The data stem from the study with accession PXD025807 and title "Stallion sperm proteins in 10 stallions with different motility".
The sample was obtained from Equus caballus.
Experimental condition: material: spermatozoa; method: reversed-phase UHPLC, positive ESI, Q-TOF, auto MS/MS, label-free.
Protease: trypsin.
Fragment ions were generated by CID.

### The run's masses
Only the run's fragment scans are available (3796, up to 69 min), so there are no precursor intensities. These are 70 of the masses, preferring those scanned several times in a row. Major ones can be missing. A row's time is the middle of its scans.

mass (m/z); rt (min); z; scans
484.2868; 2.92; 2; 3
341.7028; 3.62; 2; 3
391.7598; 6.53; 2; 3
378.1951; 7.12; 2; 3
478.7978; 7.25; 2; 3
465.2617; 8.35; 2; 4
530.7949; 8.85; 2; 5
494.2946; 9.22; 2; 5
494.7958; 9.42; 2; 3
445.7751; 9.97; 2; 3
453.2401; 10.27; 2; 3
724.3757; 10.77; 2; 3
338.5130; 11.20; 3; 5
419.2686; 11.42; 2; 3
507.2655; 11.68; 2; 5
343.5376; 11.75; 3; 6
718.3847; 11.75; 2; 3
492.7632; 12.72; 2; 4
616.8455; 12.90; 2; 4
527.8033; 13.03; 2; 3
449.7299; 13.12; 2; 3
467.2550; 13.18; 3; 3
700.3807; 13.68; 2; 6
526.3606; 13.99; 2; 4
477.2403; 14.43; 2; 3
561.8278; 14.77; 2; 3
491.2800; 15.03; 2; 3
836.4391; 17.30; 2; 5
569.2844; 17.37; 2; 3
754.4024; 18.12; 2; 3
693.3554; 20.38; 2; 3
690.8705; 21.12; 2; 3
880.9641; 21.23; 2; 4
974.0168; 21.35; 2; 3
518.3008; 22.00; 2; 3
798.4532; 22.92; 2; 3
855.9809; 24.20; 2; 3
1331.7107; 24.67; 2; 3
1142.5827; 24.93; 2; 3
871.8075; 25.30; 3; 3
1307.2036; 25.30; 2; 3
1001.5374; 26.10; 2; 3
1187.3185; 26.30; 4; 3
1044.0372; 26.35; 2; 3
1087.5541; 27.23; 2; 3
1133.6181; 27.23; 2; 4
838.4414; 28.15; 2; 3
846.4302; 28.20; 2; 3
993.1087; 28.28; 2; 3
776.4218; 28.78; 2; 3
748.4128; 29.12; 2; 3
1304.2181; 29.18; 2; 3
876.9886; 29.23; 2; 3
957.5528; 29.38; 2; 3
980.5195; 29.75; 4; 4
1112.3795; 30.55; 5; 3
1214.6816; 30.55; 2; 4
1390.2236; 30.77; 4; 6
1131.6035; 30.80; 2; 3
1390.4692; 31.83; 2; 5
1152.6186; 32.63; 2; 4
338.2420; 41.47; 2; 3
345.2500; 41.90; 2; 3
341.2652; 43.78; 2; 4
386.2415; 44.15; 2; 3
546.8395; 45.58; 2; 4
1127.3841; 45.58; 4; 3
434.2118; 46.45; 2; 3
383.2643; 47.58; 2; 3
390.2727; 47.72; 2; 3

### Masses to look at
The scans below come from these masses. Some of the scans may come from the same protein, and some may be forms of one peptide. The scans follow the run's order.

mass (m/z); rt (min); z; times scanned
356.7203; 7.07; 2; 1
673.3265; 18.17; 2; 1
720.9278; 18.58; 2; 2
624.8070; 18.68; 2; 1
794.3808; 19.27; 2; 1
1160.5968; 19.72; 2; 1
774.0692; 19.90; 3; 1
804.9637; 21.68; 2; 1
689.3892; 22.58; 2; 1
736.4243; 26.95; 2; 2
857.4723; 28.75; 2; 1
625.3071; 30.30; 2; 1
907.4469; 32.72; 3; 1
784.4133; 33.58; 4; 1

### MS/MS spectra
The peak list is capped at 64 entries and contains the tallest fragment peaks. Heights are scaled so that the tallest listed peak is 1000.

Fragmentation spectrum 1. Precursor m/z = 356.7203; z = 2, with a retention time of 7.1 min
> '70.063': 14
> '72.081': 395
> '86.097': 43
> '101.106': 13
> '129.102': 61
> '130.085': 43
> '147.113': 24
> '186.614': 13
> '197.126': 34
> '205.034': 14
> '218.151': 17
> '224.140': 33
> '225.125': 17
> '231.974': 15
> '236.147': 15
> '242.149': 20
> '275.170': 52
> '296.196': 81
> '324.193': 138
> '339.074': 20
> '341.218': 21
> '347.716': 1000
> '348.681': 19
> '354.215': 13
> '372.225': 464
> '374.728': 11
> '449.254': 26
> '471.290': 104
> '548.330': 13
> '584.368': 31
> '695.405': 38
Peak labels: y1 147.113, y2 218.151, y3 275.170, y4 372.225, y4++ 186.614, y5 471.290, y5++ 236.147, y6 584.368, b2 242.149, b3 341.218, y1-H2O 129.102, y1-NH3 130.085, b2-H2O 224.140, b2-NH3 225.125, b3-NH3 324.193, precursor-H2O++ 347.716, int VP 197.126, P immonium 70.063, V immonium 72.081, L/I immonium 86.097, K immonium 101.106
Best candidate: QLVPGAK - 99%
Protein: Superoxide dismutase [Cu-Zn] (SOD3, A0A9L0SUY6)

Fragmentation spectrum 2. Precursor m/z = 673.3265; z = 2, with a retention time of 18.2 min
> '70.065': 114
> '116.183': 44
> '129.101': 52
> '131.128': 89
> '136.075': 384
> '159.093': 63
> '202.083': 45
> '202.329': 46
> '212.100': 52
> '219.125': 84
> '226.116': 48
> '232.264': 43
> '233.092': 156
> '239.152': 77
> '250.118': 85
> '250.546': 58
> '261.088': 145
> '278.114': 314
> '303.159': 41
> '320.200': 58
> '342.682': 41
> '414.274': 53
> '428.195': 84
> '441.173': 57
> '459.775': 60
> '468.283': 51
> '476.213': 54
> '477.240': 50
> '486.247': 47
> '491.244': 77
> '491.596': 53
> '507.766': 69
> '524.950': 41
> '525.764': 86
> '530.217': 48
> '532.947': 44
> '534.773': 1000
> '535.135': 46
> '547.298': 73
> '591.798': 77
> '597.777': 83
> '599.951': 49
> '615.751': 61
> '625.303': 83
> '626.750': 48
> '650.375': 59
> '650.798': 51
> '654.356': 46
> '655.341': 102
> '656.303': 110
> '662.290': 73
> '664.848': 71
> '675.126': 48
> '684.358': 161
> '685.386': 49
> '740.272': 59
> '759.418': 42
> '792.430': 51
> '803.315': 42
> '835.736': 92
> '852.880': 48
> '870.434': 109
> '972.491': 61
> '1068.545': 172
Peak labels: y5 547.298, y6 684.358, y6++ 342.682, y7 870.434, y8++ 486.247, y9 1068.545, y9++ 534.773, y10++ 591.798, b2 278.114, b4 476.213, b5 662.290, y8-H2O++ 477.240, y9-H2O++ 525.764, b2-NH3 261.088, a2 250.118, P immonium 70.065, Y immonium 136.075, W immonium 159.093
Best candidate: YNPTWHCIVGR - 99%
Protein: Dynein light chain LC8-type 2 (DYNLL2, A0A3Q2GTG5)

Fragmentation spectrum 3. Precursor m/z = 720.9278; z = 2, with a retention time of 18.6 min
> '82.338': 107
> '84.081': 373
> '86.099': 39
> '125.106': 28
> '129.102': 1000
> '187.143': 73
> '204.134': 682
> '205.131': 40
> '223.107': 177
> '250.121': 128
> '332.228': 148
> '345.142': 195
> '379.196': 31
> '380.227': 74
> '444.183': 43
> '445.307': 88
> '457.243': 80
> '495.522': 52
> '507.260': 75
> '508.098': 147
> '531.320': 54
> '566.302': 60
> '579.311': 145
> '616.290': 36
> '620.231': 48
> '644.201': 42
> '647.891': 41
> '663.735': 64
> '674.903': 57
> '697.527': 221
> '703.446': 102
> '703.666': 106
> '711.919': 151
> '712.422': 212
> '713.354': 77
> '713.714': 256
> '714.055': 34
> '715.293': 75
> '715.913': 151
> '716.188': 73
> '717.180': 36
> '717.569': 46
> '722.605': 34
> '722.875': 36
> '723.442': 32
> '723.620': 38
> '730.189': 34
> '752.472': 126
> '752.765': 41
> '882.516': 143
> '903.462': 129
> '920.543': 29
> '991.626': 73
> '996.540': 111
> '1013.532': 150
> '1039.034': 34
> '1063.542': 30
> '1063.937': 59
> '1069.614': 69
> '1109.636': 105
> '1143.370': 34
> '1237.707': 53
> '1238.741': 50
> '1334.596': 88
Peak labels: y2 204.134, y3 332.228, y4 445.307, b6 752.472, b8 996.540, b9 1109.636, b10 1237.707, y1-H2O 129.102, precursor-H2O++ 711.919, precursor-NH3++ 712.422, K-NH3 immonium 84.081, L/I immonium 86.099
Best candidate: RLQQLIEDLKGK - 90%
Protein: Acrosin (ACR, F6ZRT9)

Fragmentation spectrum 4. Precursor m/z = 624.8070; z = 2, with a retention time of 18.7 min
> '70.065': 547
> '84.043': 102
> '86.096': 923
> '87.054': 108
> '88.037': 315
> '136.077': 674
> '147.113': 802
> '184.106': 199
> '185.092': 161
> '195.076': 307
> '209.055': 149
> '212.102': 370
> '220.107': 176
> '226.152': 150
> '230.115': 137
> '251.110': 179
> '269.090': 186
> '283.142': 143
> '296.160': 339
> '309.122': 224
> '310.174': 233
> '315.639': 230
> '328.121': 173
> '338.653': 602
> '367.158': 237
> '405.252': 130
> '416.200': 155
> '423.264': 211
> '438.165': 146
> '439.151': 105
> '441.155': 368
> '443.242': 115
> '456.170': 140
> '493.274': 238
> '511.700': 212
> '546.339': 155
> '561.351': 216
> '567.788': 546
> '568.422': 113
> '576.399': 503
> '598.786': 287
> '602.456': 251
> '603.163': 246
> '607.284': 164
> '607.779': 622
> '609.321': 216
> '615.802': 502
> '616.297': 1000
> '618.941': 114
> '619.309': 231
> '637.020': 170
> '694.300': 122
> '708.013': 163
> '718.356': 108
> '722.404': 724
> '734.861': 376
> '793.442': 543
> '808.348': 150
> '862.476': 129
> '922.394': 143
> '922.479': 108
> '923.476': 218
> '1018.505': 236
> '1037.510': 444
Peak labels: y1 147.113, y2 310.174, y5 609.321, y6 722.404, y7 793.442, y8 922.479, y9 1037.510, y10++ 567.788, b2 212.102, b4 456.170, y5-H2O++ 296.160, b2-NH3 195.076, b4-H2O 438.165, b7-NH3 694.300, b8-H2O 808.348, a1 87.054, a2 184.106, precursor-H2O++ 615.802, precursor-NH3++ 616.297, P immonium 70.065, E-H2O immonium 84.043, L/I immonium 86.096, D immonium 88.037, Y immonium 136.077
Best candidate: NPDEALADIYK - 99%
Protein: Tubulin polymerization promoting protein family member 2 (TPPP2, A0A9L0TT02)

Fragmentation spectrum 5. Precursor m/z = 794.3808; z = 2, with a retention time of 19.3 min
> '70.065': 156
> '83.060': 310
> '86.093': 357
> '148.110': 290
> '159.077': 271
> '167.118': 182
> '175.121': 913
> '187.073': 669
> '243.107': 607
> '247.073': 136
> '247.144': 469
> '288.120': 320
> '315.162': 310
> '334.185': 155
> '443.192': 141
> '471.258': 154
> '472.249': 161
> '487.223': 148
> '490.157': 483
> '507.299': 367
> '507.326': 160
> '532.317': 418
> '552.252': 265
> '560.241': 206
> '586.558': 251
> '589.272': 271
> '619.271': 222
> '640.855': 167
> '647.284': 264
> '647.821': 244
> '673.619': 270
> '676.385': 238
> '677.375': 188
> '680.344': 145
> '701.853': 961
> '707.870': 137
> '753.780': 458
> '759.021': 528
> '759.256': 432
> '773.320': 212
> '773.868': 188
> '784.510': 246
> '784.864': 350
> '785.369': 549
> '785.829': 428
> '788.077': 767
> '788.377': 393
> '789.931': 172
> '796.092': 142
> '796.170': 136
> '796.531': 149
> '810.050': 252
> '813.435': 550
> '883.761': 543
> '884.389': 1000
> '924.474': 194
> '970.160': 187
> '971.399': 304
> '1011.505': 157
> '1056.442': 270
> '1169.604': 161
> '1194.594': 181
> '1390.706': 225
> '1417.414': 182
Peak labels: y1 175.121, y4 532.317, y6 676.385, y7 813.435, y8++ 471.258, y10 1169.604, b2 187.073, b3 288.120, b10 1056.442, y8-NH3 924.474, a2 159.077, precursor-H2O++ 785.369, P immonium 70.065
Best candidate: GETMDLQHGSPFLR - 99%
Protein: L-lactate dehydrogenase (LDHAL6B, A0A9L0SXS2)

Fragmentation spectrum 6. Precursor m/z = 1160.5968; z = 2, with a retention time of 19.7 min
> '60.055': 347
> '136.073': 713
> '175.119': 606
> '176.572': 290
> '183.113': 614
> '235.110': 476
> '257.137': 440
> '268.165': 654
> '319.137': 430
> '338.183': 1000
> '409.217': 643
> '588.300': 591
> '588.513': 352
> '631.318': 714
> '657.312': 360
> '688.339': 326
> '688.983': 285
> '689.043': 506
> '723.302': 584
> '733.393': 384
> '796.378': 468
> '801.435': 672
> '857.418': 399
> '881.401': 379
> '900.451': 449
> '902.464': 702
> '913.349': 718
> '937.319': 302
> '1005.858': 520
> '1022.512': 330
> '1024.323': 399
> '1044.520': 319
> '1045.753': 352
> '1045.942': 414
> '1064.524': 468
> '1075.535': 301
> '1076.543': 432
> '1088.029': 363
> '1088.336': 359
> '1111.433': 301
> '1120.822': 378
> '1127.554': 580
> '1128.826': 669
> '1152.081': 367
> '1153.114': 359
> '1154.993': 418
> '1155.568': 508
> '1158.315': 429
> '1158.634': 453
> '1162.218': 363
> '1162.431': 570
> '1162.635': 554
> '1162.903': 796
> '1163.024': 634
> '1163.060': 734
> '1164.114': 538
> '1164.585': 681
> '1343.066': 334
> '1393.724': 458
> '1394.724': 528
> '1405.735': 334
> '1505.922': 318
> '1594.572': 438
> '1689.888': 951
Peak labels: y1 175.119, y2 338.183, y3 409.217, y7 801.435, y9 1044.520, y12 1393.724, y15 1689.888, y16++ 902.464, y19++ 1075.535, b6 631.318, b10 1064.524, b13 1405.735, precursor-NH3++ 1152.081, Y immonium 136.073, y12 13C 1394.724
Best candidate: AVAFQNPQAHVIENLHAAAYR - 99%
Protein: Cytochrome b-c1 complex subunit 2, mitochondrial (K9K4B9)

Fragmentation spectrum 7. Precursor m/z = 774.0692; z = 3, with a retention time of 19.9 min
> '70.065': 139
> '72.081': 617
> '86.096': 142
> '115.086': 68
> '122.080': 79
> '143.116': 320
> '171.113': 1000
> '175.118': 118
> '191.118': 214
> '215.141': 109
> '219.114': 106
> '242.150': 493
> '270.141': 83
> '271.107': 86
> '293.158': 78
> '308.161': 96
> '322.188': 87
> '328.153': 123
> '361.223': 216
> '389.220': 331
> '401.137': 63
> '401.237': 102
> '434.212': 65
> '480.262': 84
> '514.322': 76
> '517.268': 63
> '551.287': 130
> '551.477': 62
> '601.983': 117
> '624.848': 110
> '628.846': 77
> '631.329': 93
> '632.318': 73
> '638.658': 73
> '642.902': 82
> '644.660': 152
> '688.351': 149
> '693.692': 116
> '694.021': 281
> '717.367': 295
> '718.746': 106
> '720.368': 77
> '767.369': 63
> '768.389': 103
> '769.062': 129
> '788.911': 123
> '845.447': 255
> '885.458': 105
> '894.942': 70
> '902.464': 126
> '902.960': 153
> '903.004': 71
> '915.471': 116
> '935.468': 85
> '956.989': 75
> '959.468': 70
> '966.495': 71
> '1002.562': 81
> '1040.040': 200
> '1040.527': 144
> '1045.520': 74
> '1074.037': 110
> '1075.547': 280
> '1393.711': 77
Same neutral mass as scan 6, at another charge and at about the same time. The peaks in common include that scan's b6, y1, y12, y16++ and y19++.
Peak labels: y1 175.118, y4 480.262, y5 551.287, y6 688.351, y8 915.471, y11++ 628.846, y12 1393.711, y15++ 845.447, y16++ 902.464, y17++ 966.495, y18++ 1040.040, y18+++ 693.692, y19++ 1075.547, y19+++ 717.367, b2 171.113, b3 242.150, b4 389.220, b5 517.268, b6 631.329, b16++ 885.458, a2 143.116, a4 361.223, precursor-NH3+++ 768.389, int AF-CO 191.118, int AF 219.114, int LHA 322.188, int PQAH 434.212, P immonium 70.065, V immonium 72.081, L/I immonium 86.096, y18+++ 13C 694.021, y16++ 13C 902.960
Best candidate: AVAFQNPQAHVIENLHAAAYR - 99%
Protein: Cytochrome b-c1 complex subunit 2, mitochondrial (K9K4B9)

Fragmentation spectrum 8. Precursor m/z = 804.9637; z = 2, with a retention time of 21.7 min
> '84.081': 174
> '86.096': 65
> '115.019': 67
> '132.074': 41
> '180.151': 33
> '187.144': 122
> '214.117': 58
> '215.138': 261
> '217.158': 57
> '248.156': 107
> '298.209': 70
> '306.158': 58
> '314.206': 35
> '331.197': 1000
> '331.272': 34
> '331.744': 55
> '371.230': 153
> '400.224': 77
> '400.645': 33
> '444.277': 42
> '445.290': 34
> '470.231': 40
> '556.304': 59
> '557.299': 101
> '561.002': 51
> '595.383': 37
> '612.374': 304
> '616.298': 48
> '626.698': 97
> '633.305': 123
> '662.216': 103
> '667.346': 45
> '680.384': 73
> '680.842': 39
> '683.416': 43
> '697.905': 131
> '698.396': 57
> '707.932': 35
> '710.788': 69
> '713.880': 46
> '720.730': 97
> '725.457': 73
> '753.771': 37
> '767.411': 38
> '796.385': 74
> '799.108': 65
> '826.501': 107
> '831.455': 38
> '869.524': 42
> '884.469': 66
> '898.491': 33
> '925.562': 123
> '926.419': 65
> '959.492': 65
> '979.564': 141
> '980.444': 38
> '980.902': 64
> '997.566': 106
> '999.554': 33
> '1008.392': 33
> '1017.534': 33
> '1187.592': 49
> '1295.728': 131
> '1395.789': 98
Peak labels: y3 331.197, y4 444.277, y6 612.374, y7 725.457, y8 826.501, y9 925.562, y13 1295.728, y14++ 697.905, b2 215.138, b3 314.206, b4 371.230, b6 556.304, b9 884.469, b10 997.566, b7-NH3 667.346, b10-H2O 979.564, a2 187.144, int VGG 214.117, K-NH3 immonium 84.081, L/I immonium 86.096
Best candidate: TLVGGQQVTLPAIPSK - 99%
Protein: Zonadhesin (ZAN, A0A9L0S0J2)

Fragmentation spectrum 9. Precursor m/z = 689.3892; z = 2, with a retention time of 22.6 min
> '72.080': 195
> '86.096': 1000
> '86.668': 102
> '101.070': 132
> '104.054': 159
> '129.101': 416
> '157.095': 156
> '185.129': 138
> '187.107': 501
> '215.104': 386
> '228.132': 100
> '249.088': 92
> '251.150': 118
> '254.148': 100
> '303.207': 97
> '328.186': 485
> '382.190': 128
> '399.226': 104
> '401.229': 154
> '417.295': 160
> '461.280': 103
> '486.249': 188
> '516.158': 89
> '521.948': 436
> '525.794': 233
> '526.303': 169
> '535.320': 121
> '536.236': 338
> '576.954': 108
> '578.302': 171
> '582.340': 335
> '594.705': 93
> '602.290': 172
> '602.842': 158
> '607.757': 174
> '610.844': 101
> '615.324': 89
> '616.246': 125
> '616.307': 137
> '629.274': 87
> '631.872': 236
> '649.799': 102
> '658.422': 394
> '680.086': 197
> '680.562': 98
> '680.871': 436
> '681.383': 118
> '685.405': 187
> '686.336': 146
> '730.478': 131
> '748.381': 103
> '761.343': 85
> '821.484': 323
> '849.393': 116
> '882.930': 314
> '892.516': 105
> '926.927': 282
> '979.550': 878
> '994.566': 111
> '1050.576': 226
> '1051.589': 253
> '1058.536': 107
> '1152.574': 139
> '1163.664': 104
Peak labels: y5 658.422, b7 849.393, b9-NH3 1058.536, precursor-NH3++ 680.871, L/I immonium 86.096
Best candidate: KSDFEIELLKR - 60%
Protein: Family with sequence similarity 107 member B (FAM107B, F7CHN8), if the peptide is right

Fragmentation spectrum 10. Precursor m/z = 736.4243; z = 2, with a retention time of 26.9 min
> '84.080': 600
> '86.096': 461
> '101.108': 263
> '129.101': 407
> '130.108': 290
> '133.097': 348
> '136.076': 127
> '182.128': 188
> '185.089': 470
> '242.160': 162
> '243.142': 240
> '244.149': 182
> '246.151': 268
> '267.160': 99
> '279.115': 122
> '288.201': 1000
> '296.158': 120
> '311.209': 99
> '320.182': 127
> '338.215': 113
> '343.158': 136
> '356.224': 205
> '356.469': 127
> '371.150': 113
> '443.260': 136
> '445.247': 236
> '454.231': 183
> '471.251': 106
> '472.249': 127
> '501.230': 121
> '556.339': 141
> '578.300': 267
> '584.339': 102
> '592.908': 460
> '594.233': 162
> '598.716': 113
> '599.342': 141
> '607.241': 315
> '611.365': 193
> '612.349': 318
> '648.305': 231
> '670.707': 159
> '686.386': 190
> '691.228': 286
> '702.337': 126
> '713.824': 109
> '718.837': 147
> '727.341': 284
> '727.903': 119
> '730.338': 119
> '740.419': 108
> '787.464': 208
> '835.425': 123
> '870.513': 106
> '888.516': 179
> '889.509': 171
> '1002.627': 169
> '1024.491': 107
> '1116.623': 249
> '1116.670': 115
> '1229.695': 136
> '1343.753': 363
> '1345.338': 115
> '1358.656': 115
Peak labels: y2 288.201, y7 787.464, y8 888.516, y10 1116.623, y11 1229.695, y12 1343.753, b2 243.142, b3 356.224, b4 471.251, b5 584.339, y4-H2O 472.249, y8-H2O 870.513, b3-H2O 338.215, b4-NH3 454.231, a1 101.108, a4 443.260, a5 556.339, precursor-NH3++ 727.903, int NID 343.158, K-NH3 immonium 84.080, L/I immonium 86.096
Best candidate: KNIDLTAIISDLR - 99%
Protein: Outer dense fiber protein 2 (ODF2, A0A3Q2H439)

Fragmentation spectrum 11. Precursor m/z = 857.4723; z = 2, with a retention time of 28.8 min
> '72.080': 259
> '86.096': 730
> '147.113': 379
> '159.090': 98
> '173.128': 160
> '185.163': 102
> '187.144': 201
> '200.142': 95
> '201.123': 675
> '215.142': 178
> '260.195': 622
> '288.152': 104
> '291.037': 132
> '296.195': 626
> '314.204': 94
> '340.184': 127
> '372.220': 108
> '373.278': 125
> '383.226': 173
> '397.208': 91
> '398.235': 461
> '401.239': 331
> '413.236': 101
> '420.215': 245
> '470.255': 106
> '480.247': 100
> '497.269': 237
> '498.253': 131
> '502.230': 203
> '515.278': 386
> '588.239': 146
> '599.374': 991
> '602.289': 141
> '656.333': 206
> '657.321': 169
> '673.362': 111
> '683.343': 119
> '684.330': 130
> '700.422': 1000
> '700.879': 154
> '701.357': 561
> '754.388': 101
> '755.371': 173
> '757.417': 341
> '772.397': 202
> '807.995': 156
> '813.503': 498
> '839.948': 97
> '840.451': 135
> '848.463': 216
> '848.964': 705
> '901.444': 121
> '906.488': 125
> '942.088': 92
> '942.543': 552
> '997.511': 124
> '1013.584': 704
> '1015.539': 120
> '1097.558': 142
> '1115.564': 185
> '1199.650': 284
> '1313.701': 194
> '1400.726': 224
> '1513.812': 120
Peak labels: y1 147.113, y2 260.195, y3 373.278, y5 599.374, y6 700.422, y7 813.503, y8 942.543, y9 1013.584, y10 1199.650, y11 1313.701, y12 1400.726, y12++ 700.879, y13 1513.812, y13++ 757.417, b2 201.123, b3 314.204, b4 401.239, b5 515.278, b6 701.357, b7 772.397, b8 901.444, b10 1115.564, b3-H2O 296.195, b4-H2O 383.226, b5-H2O 497.269, b5-NH3 498.253, b6-H2O 683.343, b6-NH3 684.330, b7-H2O 754.388, b7-NH3 755.371, b9-NH3 997.511, b10-H2O 1097.558, a2 173.128, a6 673.362, precursor-H2O++ 848.463, precursor-NH3++ 848.964, int PEL 340.184, V immonium 72.080, L/I immonium 86.096, W immonium 159.090
Best candidate: VTLSNWAELTPELLK - 99%
Protein: Rhophilin associated tail protein 1 (ROPN1, F6VE27)

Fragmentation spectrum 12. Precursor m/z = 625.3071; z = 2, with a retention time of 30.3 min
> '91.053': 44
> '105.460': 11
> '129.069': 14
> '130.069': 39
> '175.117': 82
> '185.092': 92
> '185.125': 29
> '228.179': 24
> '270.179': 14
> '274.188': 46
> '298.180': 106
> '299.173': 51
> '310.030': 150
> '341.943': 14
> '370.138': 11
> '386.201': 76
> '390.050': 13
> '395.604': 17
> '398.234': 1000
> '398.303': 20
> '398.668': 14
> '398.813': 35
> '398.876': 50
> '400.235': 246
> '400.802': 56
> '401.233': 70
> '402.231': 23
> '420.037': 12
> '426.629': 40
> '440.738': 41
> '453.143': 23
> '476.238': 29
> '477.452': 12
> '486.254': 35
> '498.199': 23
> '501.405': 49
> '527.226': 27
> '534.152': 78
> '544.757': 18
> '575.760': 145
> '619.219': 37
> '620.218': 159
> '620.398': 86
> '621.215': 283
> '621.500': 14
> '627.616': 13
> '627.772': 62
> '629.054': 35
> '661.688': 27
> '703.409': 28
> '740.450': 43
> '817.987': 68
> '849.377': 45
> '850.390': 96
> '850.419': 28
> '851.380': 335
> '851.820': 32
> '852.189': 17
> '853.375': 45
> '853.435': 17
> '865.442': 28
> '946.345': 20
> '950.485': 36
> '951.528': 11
Peak labels: nothing assigned
Best candidate: none found

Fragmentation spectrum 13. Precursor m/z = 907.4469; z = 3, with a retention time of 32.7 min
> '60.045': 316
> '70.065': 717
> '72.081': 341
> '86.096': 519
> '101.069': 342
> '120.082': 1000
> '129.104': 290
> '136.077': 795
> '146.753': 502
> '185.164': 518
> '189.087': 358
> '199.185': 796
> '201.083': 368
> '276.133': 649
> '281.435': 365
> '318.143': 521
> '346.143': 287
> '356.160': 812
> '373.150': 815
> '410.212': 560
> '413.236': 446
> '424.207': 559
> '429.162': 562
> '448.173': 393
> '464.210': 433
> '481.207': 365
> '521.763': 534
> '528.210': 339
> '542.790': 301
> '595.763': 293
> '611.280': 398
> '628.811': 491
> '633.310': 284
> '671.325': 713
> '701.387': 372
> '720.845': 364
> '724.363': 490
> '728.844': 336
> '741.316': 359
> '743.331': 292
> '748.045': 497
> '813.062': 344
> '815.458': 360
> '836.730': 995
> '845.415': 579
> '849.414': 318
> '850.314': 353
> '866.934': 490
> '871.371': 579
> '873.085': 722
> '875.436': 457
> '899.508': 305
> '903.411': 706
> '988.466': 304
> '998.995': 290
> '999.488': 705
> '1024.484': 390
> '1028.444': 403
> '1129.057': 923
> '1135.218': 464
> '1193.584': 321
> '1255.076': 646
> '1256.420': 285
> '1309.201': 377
Peak labels: y10++ 521.763, y12++ 628.811, y14++ 728.844, y16++ 866.934, y18++ 998.995, y20++ 1129.057, b2 189.087, b4 464.210, b5 611.280, b6 724.363, b8 988.466, b3-H2O 318.143, a1 60.045, int IAEV 413.236, V immonium 72.081, L/I immonium 86.096, Q immonium 101.069, F immonium 120.082, Y immonium 136.077
Best candidate: STFQFLYTYIAEVDGEISASHVSR - 75%
Protein: Rhophilin associated tail protein 1 (ROPN1, F6VE27), if the peptide is right

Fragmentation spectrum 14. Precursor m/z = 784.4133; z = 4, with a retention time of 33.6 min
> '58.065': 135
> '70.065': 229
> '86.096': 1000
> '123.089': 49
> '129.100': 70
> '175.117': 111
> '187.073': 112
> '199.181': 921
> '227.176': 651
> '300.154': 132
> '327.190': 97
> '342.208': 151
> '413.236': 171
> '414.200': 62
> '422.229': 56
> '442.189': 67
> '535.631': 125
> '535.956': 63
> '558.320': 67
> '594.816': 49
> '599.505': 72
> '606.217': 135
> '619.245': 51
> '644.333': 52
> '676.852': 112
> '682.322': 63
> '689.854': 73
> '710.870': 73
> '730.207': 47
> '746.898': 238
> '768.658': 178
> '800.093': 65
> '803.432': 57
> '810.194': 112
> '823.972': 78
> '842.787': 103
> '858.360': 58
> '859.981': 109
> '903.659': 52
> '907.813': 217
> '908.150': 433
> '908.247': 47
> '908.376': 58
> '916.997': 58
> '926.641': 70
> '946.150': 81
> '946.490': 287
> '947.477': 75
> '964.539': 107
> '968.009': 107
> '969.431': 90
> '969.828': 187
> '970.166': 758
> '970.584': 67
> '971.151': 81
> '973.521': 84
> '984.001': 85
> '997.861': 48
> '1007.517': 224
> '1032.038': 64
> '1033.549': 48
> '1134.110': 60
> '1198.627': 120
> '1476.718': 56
Peak labels: y1 175.117, y11+++ 422.229, y13++ 746.898, y14++ 803.432, y14+++ 535.956, y15++ 859.981, y17++ 968.009, y21++ 1198.627, y25+++ 908.150, y26+++ 946.490, y27+++ 970.166, b2 227.176, b4 413.236, b22-H2O++ 1134.110, a2 199.181, int AD 187.073, int LAD 300.154, P immonium 70.065, L/I immonium 86.096
Best candidate: LLADPTGAFGKETDLLLDDSLVSLFGN[+0.9840]RR - 55%
Protein: Peroxiredoxin-5 (A0A9L0TGT9), if the peptide is right

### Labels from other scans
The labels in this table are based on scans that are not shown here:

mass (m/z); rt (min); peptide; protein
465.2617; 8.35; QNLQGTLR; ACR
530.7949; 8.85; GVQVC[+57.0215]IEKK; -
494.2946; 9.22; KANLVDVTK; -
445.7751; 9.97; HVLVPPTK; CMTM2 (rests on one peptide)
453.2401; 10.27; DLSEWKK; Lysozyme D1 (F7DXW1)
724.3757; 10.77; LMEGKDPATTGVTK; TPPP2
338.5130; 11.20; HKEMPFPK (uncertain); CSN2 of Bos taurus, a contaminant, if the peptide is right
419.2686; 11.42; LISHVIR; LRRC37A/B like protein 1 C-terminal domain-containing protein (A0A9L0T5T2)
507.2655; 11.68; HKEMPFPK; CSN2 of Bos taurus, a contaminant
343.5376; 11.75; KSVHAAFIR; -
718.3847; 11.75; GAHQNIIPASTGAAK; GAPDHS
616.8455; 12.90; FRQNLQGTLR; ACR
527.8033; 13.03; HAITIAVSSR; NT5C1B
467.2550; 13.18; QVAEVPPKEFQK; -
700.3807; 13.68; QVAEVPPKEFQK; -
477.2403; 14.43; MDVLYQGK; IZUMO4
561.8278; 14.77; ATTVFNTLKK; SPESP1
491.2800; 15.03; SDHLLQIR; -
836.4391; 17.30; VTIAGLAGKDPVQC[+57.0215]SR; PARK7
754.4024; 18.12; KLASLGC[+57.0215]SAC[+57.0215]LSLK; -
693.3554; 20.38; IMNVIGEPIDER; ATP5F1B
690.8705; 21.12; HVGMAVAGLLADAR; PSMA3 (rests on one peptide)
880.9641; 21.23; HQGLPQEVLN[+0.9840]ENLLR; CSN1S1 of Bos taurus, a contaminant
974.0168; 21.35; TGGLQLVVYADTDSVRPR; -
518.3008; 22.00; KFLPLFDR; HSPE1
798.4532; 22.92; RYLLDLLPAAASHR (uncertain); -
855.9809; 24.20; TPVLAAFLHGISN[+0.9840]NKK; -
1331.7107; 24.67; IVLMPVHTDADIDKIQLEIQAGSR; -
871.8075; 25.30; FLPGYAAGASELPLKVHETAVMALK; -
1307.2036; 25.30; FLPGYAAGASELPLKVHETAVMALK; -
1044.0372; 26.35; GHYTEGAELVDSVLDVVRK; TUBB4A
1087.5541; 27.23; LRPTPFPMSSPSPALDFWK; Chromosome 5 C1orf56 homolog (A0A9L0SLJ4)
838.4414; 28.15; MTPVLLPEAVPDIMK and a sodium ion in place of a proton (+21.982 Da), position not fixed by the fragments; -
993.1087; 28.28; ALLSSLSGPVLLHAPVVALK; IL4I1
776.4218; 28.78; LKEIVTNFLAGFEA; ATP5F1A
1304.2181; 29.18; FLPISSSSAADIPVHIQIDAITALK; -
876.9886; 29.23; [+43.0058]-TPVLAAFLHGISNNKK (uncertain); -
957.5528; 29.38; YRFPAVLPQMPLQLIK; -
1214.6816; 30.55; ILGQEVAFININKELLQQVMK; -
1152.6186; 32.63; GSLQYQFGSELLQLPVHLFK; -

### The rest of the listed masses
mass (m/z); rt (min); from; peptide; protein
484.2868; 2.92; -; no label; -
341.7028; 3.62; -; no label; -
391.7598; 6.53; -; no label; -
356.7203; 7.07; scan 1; QLVPGAK; SOD3
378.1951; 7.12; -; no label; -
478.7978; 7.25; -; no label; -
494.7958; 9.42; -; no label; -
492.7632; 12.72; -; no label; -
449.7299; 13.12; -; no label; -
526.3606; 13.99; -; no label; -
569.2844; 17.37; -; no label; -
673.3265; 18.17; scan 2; YNPTWHCIVGR; DYNLL2
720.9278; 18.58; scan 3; RLQQLIEDLKGK; ACR
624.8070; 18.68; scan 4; NPDEALADIYK; TPPP2
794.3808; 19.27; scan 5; GETMDLQHGSPFLR; LDHAL6B
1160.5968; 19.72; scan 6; AVAFQNPQAHVIENLHAAAYR; Cytochrome b-c1 complex subunit 2, mitochondrial (K9K4B9)
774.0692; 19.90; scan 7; AVAFQNPQAHVIENLHAAAYR; Cytochrome b-c1 complex subunit 2, mitochondrial (K9K4B9)
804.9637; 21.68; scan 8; TLVGGQQVTLPAIPSK; ZAN
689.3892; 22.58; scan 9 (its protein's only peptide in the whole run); KSDFEIELLKR (uncertain); FAM107B, if the peptide is right (rests on one peptide)
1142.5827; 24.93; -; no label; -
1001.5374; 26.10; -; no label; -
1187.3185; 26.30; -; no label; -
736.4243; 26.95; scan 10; KNIDLTAIISDLR; ODF2
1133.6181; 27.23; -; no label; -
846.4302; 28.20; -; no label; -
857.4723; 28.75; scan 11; VTLSNWAELTPELLK; ROPN1
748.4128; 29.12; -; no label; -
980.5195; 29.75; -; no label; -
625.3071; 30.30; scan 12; no label; -
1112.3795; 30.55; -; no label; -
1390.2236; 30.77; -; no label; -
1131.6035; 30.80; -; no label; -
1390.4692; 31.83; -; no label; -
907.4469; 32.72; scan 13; STFQFLYTYIAEVDGEISASHVSR (uncertain); ROPN1, if the peptide is right
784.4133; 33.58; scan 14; LLADPTGAFGKETDLLLDDSLVSLFGN[+0.9840]RR (uncertain); Peroxiredoxin-5 (A0A9L0TGT9), if the peptide is right
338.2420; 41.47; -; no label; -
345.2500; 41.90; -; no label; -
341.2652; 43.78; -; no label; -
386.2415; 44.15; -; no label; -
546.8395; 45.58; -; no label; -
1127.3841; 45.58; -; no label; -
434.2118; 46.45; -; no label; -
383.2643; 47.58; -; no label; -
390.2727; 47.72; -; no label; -